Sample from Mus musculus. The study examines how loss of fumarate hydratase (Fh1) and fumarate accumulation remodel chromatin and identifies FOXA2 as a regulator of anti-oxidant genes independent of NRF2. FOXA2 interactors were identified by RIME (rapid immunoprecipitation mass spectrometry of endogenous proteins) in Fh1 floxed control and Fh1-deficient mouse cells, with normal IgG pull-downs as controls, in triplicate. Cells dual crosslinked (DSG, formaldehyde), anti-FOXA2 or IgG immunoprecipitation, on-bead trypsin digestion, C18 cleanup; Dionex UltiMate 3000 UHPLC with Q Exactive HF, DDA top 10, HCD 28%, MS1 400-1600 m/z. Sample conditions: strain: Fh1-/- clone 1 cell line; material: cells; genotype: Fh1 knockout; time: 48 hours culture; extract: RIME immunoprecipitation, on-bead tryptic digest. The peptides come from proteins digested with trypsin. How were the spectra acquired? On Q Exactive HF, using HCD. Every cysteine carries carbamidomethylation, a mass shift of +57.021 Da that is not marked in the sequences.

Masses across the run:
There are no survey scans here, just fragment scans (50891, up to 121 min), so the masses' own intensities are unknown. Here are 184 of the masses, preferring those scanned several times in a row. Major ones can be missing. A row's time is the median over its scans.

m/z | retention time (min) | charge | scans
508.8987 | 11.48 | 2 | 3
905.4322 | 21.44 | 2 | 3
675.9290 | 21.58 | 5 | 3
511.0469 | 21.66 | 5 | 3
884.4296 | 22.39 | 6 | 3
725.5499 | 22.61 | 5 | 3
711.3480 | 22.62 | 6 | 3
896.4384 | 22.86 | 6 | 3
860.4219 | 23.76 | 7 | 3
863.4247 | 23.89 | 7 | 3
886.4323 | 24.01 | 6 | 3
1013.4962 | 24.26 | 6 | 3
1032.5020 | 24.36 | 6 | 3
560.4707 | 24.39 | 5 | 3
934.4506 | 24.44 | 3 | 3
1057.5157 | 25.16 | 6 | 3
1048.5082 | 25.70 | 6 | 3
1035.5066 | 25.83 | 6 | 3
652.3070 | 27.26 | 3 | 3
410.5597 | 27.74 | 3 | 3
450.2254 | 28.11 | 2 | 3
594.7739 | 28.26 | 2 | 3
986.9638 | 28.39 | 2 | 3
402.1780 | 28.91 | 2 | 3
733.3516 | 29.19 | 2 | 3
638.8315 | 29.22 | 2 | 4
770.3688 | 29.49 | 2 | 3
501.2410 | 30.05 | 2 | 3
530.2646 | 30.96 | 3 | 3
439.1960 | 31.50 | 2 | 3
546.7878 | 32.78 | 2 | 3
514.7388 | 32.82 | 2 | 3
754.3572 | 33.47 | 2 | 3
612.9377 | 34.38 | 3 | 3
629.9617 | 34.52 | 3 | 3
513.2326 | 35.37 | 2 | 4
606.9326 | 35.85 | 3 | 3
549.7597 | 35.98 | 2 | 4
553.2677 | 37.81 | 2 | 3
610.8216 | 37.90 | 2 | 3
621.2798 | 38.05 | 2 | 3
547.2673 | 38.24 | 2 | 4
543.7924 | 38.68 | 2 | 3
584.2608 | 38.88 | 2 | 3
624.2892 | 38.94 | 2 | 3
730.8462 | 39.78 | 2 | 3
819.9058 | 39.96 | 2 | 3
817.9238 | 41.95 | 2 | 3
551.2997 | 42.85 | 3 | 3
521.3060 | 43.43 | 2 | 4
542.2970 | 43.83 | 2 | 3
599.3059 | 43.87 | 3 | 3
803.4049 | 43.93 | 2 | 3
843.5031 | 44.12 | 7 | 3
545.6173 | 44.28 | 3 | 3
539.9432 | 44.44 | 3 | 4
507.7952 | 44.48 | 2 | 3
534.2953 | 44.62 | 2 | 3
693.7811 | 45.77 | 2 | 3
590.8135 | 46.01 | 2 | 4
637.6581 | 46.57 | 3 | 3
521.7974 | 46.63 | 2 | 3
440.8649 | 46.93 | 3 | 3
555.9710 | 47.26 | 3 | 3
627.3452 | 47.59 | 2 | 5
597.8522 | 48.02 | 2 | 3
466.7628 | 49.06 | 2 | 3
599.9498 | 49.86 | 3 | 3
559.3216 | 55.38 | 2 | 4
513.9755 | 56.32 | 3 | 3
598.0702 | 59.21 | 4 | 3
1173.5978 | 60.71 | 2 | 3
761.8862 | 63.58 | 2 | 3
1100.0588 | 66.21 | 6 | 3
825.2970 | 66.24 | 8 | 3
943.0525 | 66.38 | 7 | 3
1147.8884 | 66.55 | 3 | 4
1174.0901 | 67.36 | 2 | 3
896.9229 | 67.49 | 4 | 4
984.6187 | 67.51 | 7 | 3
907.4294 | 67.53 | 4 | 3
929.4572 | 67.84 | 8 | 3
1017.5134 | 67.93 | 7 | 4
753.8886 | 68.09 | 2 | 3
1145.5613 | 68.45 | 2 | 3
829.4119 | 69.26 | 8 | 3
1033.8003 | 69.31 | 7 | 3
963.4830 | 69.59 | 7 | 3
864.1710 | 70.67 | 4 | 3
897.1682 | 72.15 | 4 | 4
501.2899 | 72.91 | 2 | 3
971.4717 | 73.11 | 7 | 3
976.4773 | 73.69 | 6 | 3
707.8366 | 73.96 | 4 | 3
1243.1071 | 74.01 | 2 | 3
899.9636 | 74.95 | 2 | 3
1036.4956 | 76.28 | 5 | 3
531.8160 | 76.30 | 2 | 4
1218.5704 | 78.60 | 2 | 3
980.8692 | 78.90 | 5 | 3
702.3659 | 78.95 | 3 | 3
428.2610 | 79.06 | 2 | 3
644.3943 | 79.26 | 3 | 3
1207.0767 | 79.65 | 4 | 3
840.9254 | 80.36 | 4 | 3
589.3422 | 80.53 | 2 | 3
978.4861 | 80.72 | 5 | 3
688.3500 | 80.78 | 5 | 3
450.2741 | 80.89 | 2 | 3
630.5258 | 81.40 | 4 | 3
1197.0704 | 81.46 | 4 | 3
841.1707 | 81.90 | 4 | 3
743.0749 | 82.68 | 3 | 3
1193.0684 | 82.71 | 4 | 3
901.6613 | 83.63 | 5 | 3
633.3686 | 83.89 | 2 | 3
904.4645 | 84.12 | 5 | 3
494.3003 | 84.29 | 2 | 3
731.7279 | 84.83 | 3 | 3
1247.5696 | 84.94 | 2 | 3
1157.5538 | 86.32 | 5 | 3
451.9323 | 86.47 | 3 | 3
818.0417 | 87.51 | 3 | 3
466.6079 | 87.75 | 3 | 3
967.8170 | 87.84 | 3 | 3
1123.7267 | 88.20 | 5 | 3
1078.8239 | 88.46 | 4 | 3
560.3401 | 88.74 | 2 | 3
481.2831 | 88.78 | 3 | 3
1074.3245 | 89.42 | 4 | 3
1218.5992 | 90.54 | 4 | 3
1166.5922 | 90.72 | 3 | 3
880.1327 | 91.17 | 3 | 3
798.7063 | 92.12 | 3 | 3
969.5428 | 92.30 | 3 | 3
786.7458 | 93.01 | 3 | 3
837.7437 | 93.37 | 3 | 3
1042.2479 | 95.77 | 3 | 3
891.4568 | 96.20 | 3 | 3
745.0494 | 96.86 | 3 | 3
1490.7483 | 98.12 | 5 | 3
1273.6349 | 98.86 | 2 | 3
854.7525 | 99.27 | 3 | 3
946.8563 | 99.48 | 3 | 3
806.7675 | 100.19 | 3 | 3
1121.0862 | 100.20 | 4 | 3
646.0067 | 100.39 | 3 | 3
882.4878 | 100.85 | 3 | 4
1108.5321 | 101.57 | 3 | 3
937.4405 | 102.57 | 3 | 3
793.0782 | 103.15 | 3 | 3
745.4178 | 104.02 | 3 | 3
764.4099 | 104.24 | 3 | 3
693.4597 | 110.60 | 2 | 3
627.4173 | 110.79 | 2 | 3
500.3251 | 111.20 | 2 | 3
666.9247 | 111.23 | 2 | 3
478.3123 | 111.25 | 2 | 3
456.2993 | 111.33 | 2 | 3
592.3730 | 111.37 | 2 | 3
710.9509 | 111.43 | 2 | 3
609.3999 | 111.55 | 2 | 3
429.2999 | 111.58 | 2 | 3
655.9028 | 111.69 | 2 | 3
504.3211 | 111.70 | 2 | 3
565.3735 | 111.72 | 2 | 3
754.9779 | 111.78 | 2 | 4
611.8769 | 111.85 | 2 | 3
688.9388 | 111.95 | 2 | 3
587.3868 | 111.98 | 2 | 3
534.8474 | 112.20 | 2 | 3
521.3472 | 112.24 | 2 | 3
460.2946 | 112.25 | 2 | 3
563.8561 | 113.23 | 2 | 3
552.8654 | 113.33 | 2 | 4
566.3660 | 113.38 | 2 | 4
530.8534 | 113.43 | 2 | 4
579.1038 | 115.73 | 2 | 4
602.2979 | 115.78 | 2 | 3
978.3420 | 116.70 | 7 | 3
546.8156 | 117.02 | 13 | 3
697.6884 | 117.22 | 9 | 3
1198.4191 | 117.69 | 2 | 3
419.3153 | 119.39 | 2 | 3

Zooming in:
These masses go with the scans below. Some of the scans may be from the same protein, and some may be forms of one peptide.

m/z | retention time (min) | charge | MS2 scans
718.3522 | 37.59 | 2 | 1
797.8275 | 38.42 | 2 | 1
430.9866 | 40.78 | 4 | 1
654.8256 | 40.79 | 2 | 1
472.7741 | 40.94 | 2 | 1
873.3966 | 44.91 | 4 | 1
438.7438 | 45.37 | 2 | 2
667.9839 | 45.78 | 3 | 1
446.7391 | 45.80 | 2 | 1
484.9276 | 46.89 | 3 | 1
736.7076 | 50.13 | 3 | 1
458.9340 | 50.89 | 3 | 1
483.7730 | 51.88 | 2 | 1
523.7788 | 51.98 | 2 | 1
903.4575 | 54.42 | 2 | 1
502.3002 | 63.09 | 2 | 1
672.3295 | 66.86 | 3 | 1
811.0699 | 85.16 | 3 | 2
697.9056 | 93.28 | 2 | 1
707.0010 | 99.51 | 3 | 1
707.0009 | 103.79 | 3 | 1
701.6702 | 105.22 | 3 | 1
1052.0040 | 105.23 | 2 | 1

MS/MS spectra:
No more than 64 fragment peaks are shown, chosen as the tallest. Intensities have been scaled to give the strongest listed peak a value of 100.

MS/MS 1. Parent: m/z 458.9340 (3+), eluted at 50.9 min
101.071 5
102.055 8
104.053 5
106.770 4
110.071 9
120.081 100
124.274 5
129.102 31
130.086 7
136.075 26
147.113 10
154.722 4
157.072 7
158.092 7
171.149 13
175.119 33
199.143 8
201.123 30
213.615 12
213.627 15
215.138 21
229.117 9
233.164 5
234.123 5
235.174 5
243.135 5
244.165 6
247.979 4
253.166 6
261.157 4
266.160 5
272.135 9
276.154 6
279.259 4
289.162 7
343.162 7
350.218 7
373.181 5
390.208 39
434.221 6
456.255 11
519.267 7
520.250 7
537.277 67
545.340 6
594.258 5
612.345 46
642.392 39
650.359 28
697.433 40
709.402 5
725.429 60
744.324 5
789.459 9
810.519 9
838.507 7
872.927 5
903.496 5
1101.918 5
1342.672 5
Peptide candidates:
1. LRGEVGLLFTNR: 99%
Marked peaks:
m/z 175.119: y1
m/z 289.162: y2
m/z 390.208: y3
m/z 537.277: y4
m/z 650.359: y5
m/z 456.255: b4
m/z 612.345: b6
m/z 725.429: b7
m/z 838.507: b8
m/z 158.092: y1-NH3
m/z 272.135: y2-NH3
m/z 373.181: y3-NH3
m/z 519.267: y4-H2O
m/z 520.250: y4-NH3
m/z 253.166: b2-NH3
m/z 697.433: a7
m/z 810.519: a8
m/z 201.123: internal EV-CO
m/z 229.117: internal EV
m/z 233.164: internal LF-CO
m/z 261.157: internal LF
m/z 343.162: internal GEVG
m/z 102.055: imm. E
m/z 120.081: imm. F

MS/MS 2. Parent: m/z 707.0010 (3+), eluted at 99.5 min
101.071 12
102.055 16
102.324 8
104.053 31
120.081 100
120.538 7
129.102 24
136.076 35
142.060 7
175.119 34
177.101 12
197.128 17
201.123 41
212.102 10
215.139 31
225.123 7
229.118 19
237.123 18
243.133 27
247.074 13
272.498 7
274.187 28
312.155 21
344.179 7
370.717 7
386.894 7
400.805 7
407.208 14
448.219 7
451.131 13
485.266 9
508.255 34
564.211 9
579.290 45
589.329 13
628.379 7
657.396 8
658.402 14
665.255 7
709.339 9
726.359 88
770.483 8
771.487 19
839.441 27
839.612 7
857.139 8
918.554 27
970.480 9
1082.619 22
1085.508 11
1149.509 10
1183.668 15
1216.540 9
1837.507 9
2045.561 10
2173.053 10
Peptide candidates:
1. ELLETLGM[Oxidation]MDMLFATMTR: 85%
2. ELLETLGMM[Oxidation]DMLFATMTR: 10%
The site of the modification is ambiguous.
Marked peaks under the best match:
m/z 175.119: y1
m/z 407.208: y3
m/z 508.255: y4
m/z 579.290: y5
m/z 726.359: y6
m/z 839.441: y7
m/z 970.480: y8
m/z 1085.508: y9
m/z 1216.540: y10
m/z 243.133: b2
m/z 1149.509: b10
m/z 709.339: y6-NH3
m/z 225.123: b2-H2O
m/z 102.055: a1
m/z 215.139: a2
m/z 247.074: internal MD
m/z 344.179: internal LET
m/z 451.131: internal GM[Oxidation]MD
m/z 104.053: imm. M
m/z 120.081: imm. F

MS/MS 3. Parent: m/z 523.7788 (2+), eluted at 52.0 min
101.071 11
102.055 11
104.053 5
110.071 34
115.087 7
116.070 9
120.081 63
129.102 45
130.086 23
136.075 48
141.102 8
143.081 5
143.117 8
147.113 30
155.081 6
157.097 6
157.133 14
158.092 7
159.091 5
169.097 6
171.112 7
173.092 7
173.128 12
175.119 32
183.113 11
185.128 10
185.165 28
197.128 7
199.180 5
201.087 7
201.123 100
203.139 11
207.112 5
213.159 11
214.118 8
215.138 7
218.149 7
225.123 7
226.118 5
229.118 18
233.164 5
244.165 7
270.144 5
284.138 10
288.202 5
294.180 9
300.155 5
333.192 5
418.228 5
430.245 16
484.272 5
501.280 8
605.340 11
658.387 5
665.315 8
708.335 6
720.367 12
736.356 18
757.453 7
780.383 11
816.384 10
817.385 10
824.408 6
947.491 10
Peptide candidates:
1. VGGLDFSPVR: 85%
2. something unlisted: 15%
Marked peaks:
m/z 175.119: y1
m/z 605.340: y5
m/z 720.367: y6
m/z 947.491: y9
m/z 157.097: b2
m/z 214.118: b3
m/z 158.092: y1-NH3
m/z 129.102: a2
m/z 120.081: imm. F
Probably co-isolated: DLAEDAPWK [z=2] - y1 147.113, b2 229.118, b3 300.155, y2 333.192, y3 430.245, y4 501.280, y7 816.384

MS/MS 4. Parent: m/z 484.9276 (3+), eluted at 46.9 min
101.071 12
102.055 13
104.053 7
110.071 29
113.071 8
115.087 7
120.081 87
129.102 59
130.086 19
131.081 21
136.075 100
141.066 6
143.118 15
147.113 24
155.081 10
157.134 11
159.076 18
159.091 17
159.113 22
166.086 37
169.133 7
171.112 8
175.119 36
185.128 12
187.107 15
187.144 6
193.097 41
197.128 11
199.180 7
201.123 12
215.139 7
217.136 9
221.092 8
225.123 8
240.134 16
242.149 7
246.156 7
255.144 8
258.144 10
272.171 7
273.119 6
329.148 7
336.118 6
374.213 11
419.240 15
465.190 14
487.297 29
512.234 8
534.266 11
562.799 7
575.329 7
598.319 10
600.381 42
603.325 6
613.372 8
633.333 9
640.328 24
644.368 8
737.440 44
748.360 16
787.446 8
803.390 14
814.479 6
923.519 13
Peptide candidates:
1. ASVASNWHLLQAR: 99%
Marked peaks:
m/z 175.119: y1
m/z 246.156: y2
m/z 374.213: y3
m/z 487.297: y4
m/z 600.381: y5
m/z 737.440: y6
m/z 923.519: y7
m/z 562.799: y9++
m/z 598.319: y10++
m/z 159.076: b2
m/z 258.144: b3
m/z 141.066: b2-H2O
m/z 240.134: b3-H2O
m/z 131.081: a2
m/z 273.119: internal ASN
m/z 101.071: imm. Q
m/z 110.071: imm. H
m/z 159.091: imm. W

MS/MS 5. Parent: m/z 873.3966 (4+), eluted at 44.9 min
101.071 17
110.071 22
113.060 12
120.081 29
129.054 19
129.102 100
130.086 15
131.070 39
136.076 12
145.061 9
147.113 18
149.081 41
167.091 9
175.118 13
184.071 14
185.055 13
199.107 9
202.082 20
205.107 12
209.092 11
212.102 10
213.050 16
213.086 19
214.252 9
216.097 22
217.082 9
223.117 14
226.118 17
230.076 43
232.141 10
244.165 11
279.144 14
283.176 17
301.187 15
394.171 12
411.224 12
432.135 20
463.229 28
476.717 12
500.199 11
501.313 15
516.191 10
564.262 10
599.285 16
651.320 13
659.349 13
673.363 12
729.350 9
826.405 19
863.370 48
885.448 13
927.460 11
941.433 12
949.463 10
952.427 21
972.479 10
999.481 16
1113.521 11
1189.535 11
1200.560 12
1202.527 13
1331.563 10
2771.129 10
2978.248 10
Peptide candidates:
1. NDSDPVPEHVPAELPEEKTESPTQPSDTDKNS isolated at M+1: 60%
2. something unlisted: 40%
Marked peaks:
m/z 564.262: y5
m/z 863.370: y8
m/z 1189.535: y11
m/z 1200.560: y22++
m/z 230.076: b2
m/z 432.135: b4
m/z 213.050: b2-NH3
m/z 202.082: a2
m/z 101.071: imm. Q
m/z 110.071: imm. H

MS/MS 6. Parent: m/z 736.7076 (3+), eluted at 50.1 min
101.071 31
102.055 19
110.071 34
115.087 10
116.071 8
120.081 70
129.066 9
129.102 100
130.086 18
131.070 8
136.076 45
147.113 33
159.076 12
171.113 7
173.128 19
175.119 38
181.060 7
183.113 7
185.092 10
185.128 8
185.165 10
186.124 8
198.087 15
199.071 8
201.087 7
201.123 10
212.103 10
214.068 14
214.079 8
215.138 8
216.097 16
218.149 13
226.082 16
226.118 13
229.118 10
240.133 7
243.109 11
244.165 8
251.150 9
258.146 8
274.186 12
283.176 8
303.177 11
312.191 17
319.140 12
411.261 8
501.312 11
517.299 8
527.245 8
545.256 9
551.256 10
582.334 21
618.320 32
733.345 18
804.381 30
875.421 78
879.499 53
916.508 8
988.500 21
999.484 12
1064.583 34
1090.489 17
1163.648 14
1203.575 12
Peptide candidates:
1. QNSQVLHN[Deamidated]GQLIAADSQEVR: 80%
2. something unlisted: 20%
Marked peaks:
m/z 175.119: y1
m/z 274.186: y2
m/z 618.320: y5
m/z 733.345: y6
m/z 804.381: y7
m/z 875.421: y8
m/z 988.500: y9
m/z 243.109: b2
m/z 226.082: b2-NH3
m/z 1090.489: b10-NH3
m/z 545.256: b10-H2O++
m/z 1203.575: b11-NH3
m/z 101.071: a1
m/z 102.055: imm. E
m/z 110.071: imm. H

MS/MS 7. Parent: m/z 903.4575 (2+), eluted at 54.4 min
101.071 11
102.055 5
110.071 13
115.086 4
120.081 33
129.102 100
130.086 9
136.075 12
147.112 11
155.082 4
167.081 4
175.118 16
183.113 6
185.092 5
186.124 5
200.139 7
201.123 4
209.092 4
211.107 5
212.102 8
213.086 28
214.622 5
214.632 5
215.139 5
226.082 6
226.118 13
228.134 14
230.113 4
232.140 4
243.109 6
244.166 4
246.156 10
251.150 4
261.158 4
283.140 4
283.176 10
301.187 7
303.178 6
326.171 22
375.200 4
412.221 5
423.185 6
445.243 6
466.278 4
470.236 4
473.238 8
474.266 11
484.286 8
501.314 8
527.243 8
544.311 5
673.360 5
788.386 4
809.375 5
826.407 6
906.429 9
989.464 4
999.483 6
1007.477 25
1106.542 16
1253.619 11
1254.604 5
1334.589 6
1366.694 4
Peptide candidates:
1. LNPDLFVTGSYDHTVK: 99%
Marked peaks:
m/z 147.112: y1
m/z 484.286: y4
m/z 906.429: y8
m/z 1007.477: y9
m/z 1106.542: y10
m/z 1253.619: y11
m/z 1366.694: y12
m/z 228.134: b2
m/z 129.102: y1-H2O
m/z 130.086: y1-NH3
m/z 466.278: y4-H2O
m/z 989.464: y9-H2O
m/z 211.107: b2-NH3
m/z 423.185: b4-NH3
m/z 200.139: a2
m/z 326.171: internal PDL
m/z 473.238: internal PDLF
m/z 110.071: imm. H
m/z 120.081: imm. F
m/z 136.075: imm. Y

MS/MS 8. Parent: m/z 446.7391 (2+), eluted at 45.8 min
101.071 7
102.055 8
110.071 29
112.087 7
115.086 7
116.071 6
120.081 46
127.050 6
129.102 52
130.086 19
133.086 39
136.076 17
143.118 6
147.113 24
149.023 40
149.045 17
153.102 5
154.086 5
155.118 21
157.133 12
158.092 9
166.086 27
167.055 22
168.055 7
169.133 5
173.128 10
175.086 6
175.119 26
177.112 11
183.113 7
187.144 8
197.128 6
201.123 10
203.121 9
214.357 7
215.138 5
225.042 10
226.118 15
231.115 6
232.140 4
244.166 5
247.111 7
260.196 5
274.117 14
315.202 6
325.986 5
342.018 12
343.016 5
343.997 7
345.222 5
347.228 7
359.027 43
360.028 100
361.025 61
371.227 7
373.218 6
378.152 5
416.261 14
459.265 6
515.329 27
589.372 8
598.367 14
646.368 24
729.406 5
Peptide candidates:
1. VM[Oxidation]MVALGR: 85%
2. something unlisted: 15%
Marked peaks:
m/z 175.119: y1
m/z 232.140: y2
m/z 345.222: y3
m/z 416.261: y4
m/z 515.329: y5
m/z 646.368: y6
m/z 247.111: b2
m/z 378.152: b3
m/z 158.092: y1-NH3
m/z 729.406: y7-CH4SO
m/z 183.113: b2-CH4SO
m/z 112.087: imm. R-NH3

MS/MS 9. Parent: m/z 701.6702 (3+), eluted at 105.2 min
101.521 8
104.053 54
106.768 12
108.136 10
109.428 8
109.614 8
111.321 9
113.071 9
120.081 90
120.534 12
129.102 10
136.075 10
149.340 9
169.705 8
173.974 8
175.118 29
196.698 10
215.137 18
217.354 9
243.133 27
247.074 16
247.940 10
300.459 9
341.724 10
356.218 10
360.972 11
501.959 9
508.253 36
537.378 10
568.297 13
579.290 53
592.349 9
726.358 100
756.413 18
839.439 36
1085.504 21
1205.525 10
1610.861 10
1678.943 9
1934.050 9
Relative to scan 2, this peptide measures about 15.99 Da lighter. Recurring here: that scan's b2, y1, y4, y5, y6, y7 and y9.
Peptide candidates:
1. ELLETLGMMDMLFATMTR: 99%
Marked peaks:
m/z 175.118: y1
m/z 508.253: y4
m/z 579.290: y5
m/z 726.358: y6
m/z 839.439: y7
m/z 1085.504: y9
m/z 243.133: b2
m/z 356.218: b3
m/z 756.413: b7
m/z 568.297: b5-H2O
m/z 215.137: a2
m/z 247.074: internal MD
m/z 104.053: imm. M
m/z 120.081: imm. F

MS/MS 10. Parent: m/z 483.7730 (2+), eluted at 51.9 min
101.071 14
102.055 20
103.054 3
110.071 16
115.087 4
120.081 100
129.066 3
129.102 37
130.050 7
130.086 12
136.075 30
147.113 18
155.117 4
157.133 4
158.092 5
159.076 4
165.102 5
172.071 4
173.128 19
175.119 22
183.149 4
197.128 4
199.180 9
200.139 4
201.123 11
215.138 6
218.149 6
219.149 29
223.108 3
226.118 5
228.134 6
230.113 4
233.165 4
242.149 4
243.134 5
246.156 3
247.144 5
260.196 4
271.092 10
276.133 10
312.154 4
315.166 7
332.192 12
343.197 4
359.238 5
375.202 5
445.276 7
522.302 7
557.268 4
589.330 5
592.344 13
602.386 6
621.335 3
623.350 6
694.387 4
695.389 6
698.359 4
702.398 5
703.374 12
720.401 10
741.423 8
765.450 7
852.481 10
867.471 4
Peptide candidates:
1. VFQFLNAK: 99%
Marked peaks:
m/z 147.113: y1
m/z 218.149: y2
m/z 332.192: y3
m/z 445.276: y4
m/z 592.344: y5
m/z 720.401: y6
m/z 867.471: y7
m/z 247.144: b2
m/z 375.202: b3
m/z 129.102: y1-H2O
m/z 130.086: y1-NH3
m/z 200.139: y2-H2O
m/z 201.123: y2-NH3
m/z 315.166: y3-NH3
m/z 703.374: y6-NH3
m/z 219.149: a2
m/z 228.134: internal LN
m/z 276.133: internal FQ
m/z 101.071: imm. Q
m/z 120.081: imm. F

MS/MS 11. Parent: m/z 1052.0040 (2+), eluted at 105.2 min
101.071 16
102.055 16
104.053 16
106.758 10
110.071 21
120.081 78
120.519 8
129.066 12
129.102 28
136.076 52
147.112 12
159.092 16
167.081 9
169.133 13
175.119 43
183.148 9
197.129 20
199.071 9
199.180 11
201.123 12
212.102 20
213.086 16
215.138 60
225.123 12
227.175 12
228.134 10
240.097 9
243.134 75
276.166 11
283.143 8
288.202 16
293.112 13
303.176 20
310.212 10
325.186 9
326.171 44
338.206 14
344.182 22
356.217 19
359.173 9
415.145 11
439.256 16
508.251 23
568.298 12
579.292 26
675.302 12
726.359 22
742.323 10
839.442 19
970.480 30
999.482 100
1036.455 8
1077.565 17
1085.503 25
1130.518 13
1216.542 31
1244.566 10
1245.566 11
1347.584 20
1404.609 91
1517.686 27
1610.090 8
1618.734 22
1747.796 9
The same neutral mass as scan 9, at another charge and at about the same time. The peaks in common include scan 9's b2, b3, y1, y4, y5, y6, y7 and y9.
Peptide candidates:
1. ELLETLGMMDMLFATMTR: 99%
Marked peaks:
m/z 175.119: y1
m/z 276.166: y2
m/z 508.251: y4
m/z 579.292: y5
m/z 726.359: y6
m/z 839.442: y7
m/z 970.480: y8
m/z 1085.503: y9
m/z 1216.542: y10
m/z 1347.584: y11
m/z 1404.609: y12
m/z 1517.686: y13
m/z 1618.734: y14
m/z 1747.796: y15
m/z 243.134: b2
m/z 356.217: b3
m/z 225.123: b2-H2O
m/z 338.206: b3-H2O
m/z 568.298: b5-H2O
m/z 102.055: a1
m/z 215.138: a2
m/z 199.180: internal LL-CO
m/z 227.175: internal LL
m/z 326.171: internal LET-H2O
m/z 344.182: internal LET
m/z 104.053: imm. M
m/z 120.081: imm. F

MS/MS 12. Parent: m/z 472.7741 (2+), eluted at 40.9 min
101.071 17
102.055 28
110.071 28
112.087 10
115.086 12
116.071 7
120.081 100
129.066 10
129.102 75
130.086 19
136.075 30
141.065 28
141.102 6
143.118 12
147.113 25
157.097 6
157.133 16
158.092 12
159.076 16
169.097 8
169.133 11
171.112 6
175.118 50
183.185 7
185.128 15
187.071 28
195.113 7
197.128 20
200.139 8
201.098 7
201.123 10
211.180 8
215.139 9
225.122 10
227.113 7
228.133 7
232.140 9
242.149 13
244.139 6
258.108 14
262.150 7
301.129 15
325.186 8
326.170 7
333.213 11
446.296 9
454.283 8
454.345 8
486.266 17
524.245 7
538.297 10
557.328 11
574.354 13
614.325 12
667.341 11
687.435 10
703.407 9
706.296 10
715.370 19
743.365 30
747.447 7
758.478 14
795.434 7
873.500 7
Peptide candidates:
1. ADALQLSVK: 99%
Marked peaks:
m/z 147.113: y1
m/z 333.213: y3
m/z 446.296: y4
m/z 574.354: y5
m/z 687.435: y6
m/z 758.478: y7
m/z 873.500: y8
m/z 187.071: b2
m/z 258.108: b3
m/z 129.102: y1-H2O
m/z 130.086: y1-NH3
m/z 215.139: y4-NH3++
m/z 557.328: y5-NH3
m/z 159.076: a2
m/z 101.071: imm. Q

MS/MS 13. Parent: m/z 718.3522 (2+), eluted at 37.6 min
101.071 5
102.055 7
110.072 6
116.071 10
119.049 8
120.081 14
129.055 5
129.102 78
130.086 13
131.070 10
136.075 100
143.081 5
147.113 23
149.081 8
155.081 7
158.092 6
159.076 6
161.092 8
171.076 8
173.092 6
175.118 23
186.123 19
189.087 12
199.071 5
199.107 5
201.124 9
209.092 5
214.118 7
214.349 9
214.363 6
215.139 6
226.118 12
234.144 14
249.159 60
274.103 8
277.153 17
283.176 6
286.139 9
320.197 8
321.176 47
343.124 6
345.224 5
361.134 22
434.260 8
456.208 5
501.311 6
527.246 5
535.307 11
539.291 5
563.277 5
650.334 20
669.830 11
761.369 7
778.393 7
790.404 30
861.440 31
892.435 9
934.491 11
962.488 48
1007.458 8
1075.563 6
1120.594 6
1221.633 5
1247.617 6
Peptide candidates:
1. STGDITAAGVTEASR: 99%
Marked peaks:
m/z 175.118: y1
m/z 563.277: y5
m/z 790.404: y8
m/z 861.440: y9
m/z 962.488: y10
m/z 1075.563: y11
m/z 1247.617: y13
m/z 189.087: b2
m/z 361.134: b4
m/z 158.092: y1-NH3
m/z 171.076: b2-H2O
m/z 343.124: b4-H2O
m/z 456.208: b5-H2O
m/z 161.092: a2
m/z 274.103: internal TGD
m/z 286.139: internal GDI
m/z 102.055: imm. E

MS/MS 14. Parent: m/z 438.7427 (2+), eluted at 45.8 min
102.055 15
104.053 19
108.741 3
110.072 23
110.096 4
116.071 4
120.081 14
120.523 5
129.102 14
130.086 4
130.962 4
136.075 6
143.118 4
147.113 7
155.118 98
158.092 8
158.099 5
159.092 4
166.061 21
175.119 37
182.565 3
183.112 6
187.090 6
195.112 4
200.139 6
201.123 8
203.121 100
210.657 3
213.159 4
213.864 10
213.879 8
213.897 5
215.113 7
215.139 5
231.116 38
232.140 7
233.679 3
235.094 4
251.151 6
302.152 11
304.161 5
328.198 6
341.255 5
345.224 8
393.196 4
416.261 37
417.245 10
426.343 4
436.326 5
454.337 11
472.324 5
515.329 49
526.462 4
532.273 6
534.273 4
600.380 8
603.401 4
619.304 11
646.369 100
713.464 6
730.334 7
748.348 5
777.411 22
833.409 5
Relative to scan 8, this peptide measures about 15.99 Da lighter. Shared peaks include that scan's y1, y2, y3, y4, y5 and y6. Moved by the same mass: that scan's b2 to 231.116.
Peptide candidates:
1. VMMVALGR: 99%
Marked peaks:
m/z 175.119: y1
m/z 232.140: y2
m/z 345.224: y3
m/z 416.261: y4
m/z 515.329: y5
m/z 646.369: y6
m/z 777.411: y7
m/z 231.116: b2
m/z 158.092: y1-NH3
m/z 215.113: y2-NH3
m/z 328.198: y3-NH3
m/z 203.121: a2
m/z 302.152: internal MVA
m/z 104.053: imm. M

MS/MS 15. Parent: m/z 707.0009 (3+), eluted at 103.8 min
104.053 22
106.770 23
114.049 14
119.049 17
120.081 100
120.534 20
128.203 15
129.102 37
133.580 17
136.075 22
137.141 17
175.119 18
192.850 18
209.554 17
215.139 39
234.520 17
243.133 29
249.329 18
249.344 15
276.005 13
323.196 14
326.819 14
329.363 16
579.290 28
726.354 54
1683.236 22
Peptide candidates:
1. ELLETLGMMDM[Oxidation]LFATMTR: 20%
2. ELLETLGMM[Oxidation]DMLFATMTR: 20%
3. ELLETLGM[Oxidation]MDMLFATMTR: 15%
4. something unlisted: 45%
The site of the modification is ambiguous.
Marked peaks under the best match:
m/z 175.119: y1
m/z 579.290: y5
m/z 726.354: y6
m/z 243.133: b2
m/z 215.139: a2
m/z 104.053: imm. M
m/z 120.081: imm. F

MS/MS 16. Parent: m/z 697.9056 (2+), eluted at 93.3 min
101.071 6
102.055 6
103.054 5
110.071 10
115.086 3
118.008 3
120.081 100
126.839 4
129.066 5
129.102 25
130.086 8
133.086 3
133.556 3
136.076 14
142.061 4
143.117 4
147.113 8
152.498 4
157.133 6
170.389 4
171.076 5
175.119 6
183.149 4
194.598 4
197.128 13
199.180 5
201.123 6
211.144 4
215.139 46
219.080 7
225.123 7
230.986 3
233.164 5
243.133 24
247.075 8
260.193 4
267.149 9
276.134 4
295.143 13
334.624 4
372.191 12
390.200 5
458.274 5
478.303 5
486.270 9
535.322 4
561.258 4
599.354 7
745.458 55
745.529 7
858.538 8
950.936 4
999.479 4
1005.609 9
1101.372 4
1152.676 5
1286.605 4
Peptide candidates:
1. ELFFLPLGFALK: 99%
Marked peaks:
m/z 147.113: y1
m/z 260.193: y2
m/z 478.303: y4
m/z 535.322: y5
m/z 745.458: y7
m/z 858.538: y8
m/z 1005.609: y9
m/z 1152.676: y10
m/z 243.133: b2
m/z 390.200: b3
m/z 129.102: y1-H2O
m/z 130.086: y1-NH3
m/z 225.123: b2-H2O
m/z 372.191: b3-H2O
m/z 102.055: a1
m/z 215.139: a2
m/z 183.149: internal LP-CO
m/z 211.144: internal LP
m/z 267.149: internal FF-CO
m/z 276.134: internal GFA
m/z 295.143: internal FF
m/z 486.270: internal PLGFA
m/z 599.354: internal PLGFAL
m/z 120.081: imm. F

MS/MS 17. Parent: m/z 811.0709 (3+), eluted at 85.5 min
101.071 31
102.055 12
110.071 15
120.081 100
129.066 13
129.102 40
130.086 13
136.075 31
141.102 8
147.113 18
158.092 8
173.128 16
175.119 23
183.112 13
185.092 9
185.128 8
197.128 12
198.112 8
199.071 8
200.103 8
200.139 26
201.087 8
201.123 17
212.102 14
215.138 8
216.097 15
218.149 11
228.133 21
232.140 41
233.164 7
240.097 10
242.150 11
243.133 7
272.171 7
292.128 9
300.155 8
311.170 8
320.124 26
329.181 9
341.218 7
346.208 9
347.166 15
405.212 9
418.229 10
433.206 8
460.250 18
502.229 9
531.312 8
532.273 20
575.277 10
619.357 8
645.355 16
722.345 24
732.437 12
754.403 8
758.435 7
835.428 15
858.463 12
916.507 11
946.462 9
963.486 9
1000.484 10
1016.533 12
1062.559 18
Peptide candidates:
1. QDGQLLVAGSEDGVVQLFDIN[Deamidated]GR: 90%
Marked peaks:
m/z 175.119: y1
m/z 232.140: y2
m/z 347.166: y3
m/z 460.250: y4
m/z 575.277: y5
m/z 722.345: y6
m/z 835.428: y7
m/z 963.486: y8
m/z 1062.559: y9
m/z 754.403: b7
m/z 158.092: y1-NH3
m/z 946.462: y8-NH3
m/z 101.071: a1
m/z 216.097: a2
m/z 228.133: internal VAG
m/z 341.218: internal VQL
m/z 102.055: imm. E
m/z 120.081: imm. F

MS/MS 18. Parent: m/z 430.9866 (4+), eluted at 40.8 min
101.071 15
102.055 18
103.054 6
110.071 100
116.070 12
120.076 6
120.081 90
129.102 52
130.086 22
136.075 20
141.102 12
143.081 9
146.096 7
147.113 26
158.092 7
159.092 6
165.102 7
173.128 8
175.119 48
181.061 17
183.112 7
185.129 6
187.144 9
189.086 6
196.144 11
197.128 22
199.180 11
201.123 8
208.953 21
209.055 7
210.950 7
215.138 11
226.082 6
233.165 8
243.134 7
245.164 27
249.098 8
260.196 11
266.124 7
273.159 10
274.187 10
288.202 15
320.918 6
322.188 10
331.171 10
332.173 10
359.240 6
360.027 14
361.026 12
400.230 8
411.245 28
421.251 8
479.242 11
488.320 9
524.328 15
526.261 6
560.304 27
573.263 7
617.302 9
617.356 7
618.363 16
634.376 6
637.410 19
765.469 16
Peptide candidates:
1. QNSTLFQHQIIHVR: 90%
Marked peaks:
m/z 175.119: y1
m/z 274.187: y2
m/z 411.245: y3
m/z 524.328: y4
m/z 637.410: y5
m/z 765.469: y6
m/z 158.092: y1-NH3
m/z 226.082: b2-NH3
m/z 526.261: b5-H2O
m/z 101.071: a1
m/z 110.071: imm. H
m/z 120.081: imm. F

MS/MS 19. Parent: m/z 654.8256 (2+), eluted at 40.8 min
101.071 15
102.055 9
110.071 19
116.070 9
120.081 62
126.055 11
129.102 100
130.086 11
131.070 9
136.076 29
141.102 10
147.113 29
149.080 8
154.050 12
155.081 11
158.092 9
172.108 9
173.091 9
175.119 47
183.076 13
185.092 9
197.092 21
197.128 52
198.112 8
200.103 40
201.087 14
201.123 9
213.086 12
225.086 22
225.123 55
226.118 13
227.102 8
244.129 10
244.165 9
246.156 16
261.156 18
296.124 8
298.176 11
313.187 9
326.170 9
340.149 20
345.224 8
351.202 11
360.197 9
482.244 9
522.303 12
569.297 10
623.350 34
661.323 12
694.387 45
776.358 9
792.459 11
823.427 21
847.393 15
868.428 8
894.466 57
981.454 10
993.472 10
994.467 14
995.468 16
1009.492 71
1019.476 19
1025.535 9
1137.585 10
Peptide candidates:
1. DPAPDAAASLPAGR: 55%
2. something unlisted: 45%
Marked peaks:
m/z 175.119: y1
m/z 1025.535: y11
m/z 213.086: b2
m/z 158.092: y1-NH3
m/z 185.092: a2

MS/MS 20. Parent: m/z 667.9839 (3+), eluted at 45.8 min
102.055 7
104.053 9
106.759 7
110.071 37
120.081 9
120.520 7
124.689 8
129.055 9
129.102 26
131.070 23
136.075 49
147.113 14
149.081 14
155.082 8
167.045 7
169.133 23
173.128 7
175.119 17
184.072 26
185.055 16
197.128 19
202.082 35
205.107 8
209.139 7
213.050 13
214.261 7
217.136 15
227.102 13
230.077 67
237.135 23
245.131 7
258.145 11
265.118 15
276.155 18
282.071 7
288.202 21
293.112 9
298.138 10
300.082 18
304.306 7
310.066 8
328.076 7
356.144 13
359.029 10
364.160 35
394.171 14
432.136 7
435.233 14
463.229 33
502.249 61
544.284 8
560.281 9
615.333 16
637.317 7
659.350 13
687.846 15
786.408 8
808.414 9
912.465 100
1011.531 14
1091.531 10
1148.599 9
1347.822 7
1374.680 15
Peptide candidates:
1. NDSDPVPEHVPAELPEEK: 99%
Marked peaks:
m/z 147.113: y1
m/z 276.155: y2
m/z 502.249: y4
m/z 615.333: y5
m/z 912.465: y8
m/z 1011.531: y9
m/z 1148.599: y10
m/z 1374.680: y12
m/z 687.846: y12++
m/z 230.077: b2
m/z 432.136: b4
m/z 129.102: y1-H2O
m/z 258.145: y2-H2O
m/z 213.050: b2-NH3
m/z 300.082: b3-NH3
m/z 202.082: a2
m/z 169.133: internal PV-CO
m/z 197.128: internal PV
m/z 209.139: internal HV-CO
m/z 227.102: internal PE
m/z 237.135: internal HV
m/z 298.138: internal PAE
m/z 356.144: internal PEE
m/z 364.160: internal PEH
m/z 463.229: internal VPEH
m/z 560.281: internal PVPEH
m/z 637.317: internal PAELPE
m/z 659.350: internal PVPEHV
m/z 102.055: imm. E
m/z 110.071: imm. H

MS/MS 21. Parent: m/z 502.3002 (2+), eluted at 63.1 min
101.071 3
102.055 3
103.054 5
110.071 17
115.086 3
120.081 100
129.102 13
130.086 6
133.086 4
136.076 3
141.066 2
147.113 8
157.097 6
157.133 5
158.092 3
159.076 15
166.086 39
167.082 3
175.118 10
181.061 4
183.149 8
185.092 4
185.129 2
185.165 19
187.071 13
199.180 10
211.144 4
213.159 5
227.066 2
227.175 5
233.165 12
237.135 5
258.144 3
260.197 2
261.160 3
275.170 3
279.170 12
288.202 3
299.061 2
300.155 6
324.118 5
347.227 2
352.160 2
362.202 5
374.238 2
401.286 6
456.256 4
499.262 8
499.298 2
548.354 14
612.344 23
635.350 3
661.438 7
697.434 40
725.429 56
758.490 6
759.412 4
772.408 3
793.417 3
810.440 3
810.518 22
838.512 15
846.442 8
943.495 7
Relative to scan 1, this peptide measures about 371.19 Da lighter. The peaks in common include scan 1's b4, b6, b7 and b8. Moved by the same mass: that scan's y4 to 166.086 (y1 here), y5 to 279.170 (y2 here).
Peptide candidates:
1. LRGEVGLLF: 95%
Marked peaks:
m/z 166.086: y1
m/z 279.170: y2
m/z 456.256: b4
m/z 612.344: b6
m/z 725.429: b7
m/z 838.512: b8
m/z 261.160: y2-H2O
m/z 697.434: a7
m/z 810.518: a8
m/z 129.102: internal VG-CO
m/z 157.097: internal VG
m/z 159.076: internal GE-CO
m/z 187.071: internal GE
m/z 199.180: internal LL-CO
m/z 227.175: internal LL
m/z 102.055: imm. E
m/z 120.081: imm. F

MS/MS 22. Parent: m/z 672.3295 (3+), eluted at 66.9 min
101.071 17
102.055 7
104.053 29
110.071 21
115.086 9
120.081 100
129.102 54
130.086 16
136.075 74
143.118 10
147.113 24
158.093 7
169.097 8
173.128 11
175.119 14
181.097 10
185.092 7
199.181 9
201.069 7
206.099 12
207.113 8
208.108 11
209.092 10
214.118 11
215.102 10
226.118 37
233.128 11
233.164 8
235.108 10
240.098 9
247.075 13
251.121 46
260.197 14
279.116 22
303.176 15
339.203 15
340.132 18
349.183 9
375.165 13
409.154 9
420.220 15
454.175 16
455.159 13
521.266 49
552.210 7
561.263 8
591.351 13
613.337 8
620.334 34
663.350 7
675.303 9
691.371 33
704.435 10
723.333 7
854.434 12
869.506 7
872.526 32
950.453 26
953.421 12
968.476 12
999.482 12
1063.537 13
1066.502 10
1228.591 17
Peptide candidates:
1. VDFSPQLPYNYAVTASSR: 99%
Marked peaks:
m/z 175.119: y1
m/z 349.183: y3
m/z 420.220: y4
m/z 521.266: y5
m/z 620.334: y6
m/z 691.371: y7
m/z 854.434: y8
m/z 968.476: y9
m/z 1228.591: y11
m/z 215.102: b2
m/z 158.093: y1-NH3
m/z 339.203: internal PQL
m/z 375.165: internal PYN
m/z 101.071: imm. Q
m/z 120.081: imm. F
m/z 136.075: imm. Y

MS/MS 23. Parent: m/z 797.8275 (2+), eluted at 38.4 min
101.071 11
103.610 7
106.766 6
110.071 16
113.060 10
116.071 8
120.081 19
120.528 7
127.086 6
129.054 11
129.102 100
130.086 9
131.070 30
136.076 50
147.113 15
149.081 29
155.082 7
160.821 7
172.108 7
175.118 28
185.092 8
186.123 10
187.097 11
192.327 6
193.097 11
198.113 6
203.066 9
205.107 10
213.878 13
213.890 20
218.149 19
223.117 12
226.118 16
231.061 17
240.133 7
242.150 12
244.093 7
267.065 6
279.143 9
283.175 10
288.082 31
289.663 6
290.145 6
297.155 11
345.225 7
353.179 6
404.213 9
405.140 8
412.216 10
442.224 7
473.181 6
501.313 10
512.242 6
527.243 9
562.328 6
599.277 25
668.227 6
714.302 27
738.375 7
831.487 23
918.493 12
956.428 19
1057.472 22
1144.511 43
Peptide candidates:
1. DDGYSTK[Glutaryl]DSYSSR: 90%
Marked peaks:
m/z 175.118: y1
m/z 512.242: y4
m/z 599.277: y5
m/z 714.302: y6
m/z 956.428: y7
m/z 1057.472: y8
m/z 1144.511: y9
m/z 231.061: b2
m/z 288.082: b3
m/z 203.066: a2
m/z 136.076: imm. Y

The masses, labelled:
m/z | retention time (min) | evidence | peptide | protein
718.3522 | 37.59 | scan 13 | STGDITAAGVTEASR | Tjp2
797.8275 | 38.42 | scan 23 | DDGYSTK[Glutaryl]DSYSSR | Rbmx (or a close relative)
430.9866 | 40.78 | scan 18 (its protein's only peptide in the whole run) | QNSTLFQHQIIHVR | Zfp7 (rests on one peptide)
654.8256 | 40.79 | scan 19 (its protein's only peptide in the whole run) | DPAPDAAASLPAGR (uncertain) | Ppm1d, if the peptide is right (rests on one peptide)
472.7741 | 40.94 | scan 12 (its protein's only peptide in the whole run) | ADALQLSVK | Jmjd6 (rests on one peptide)
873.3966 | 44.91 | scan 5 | NDSDPVPEHVPAELPEEKTESPTQPSDTDKNS isolated at M+1 (uncertain) | Utp15, if the peptide is right
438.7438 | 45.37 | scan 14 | VMMVALGR | Mrto4
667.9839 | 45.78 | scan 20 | NDSDPVPEHVPAELPEEK | Utp15
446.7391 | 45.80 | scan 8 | VM[Oxidation]MVALGR | Mrto4
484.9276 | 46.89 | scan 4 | ASVASNWHLLQAR | Dusp14
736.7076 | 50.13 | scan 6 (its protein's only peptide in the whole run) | QNSQVLHN[Deamidated]GQLIAADSQEVR (uncertain) | Zcchc9, if the peptide is right (rests on one peptide)
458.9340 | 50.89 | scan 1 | LRGEVGLLFTNR | Mrto4
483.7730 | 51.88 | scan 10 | VFQFLNAK | Rpl24
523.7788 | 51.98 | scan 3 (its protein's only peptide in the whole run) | VGGLDFSPVR | Foxm1 (rests on one peptide)
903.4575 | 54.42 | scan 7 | LNPDLFVTGSYDHTVK | Utp15
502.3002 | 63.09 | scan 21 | LRGEVGLLF | Mrto4
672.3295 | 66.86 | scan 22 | VDFSPQLPYNYAVTASSR | Utp15
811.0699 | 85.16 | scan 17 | QDGQLLVAGSEDGVVQLFDIN[Deamidated]GR | Utp15
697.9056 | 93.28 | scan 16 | ELFFLPLGFALK | Polr1b
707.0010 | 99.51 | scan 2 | ELLETLGM[Oxidation]MDMLFATMTR (site uncertain) | Utp15
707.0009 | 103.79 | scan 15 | ELLETLGMMDM[Oxidation]LFATMTR (only a guess) | Utp15, if the peptide is right
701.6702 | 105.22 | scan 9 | ELLETLGMMDMLFATMTR | Utp15
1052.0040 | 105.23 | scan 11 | ELLETLGMMDMLFATMTR | Utp15

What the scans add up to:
- Scans 1, 8, 14 and 21: 3 peptides of mRNA turnover protein 4 homolog (Mrto4, Q9D0I8). These scans cover residues 72-79 and 96-107 of its 239 residues.
- Scans 2, 7, 9, 11, 17, 20 and 22: 5 peptides of U3 small nucleolar RNA-associated protein 15 homolog (Utp15, Q8C7V3). These scans cover residues 44-61, 90-112, 175-190 and 479-514 of its 528 residues. Scans 5 and 15 may belong here too.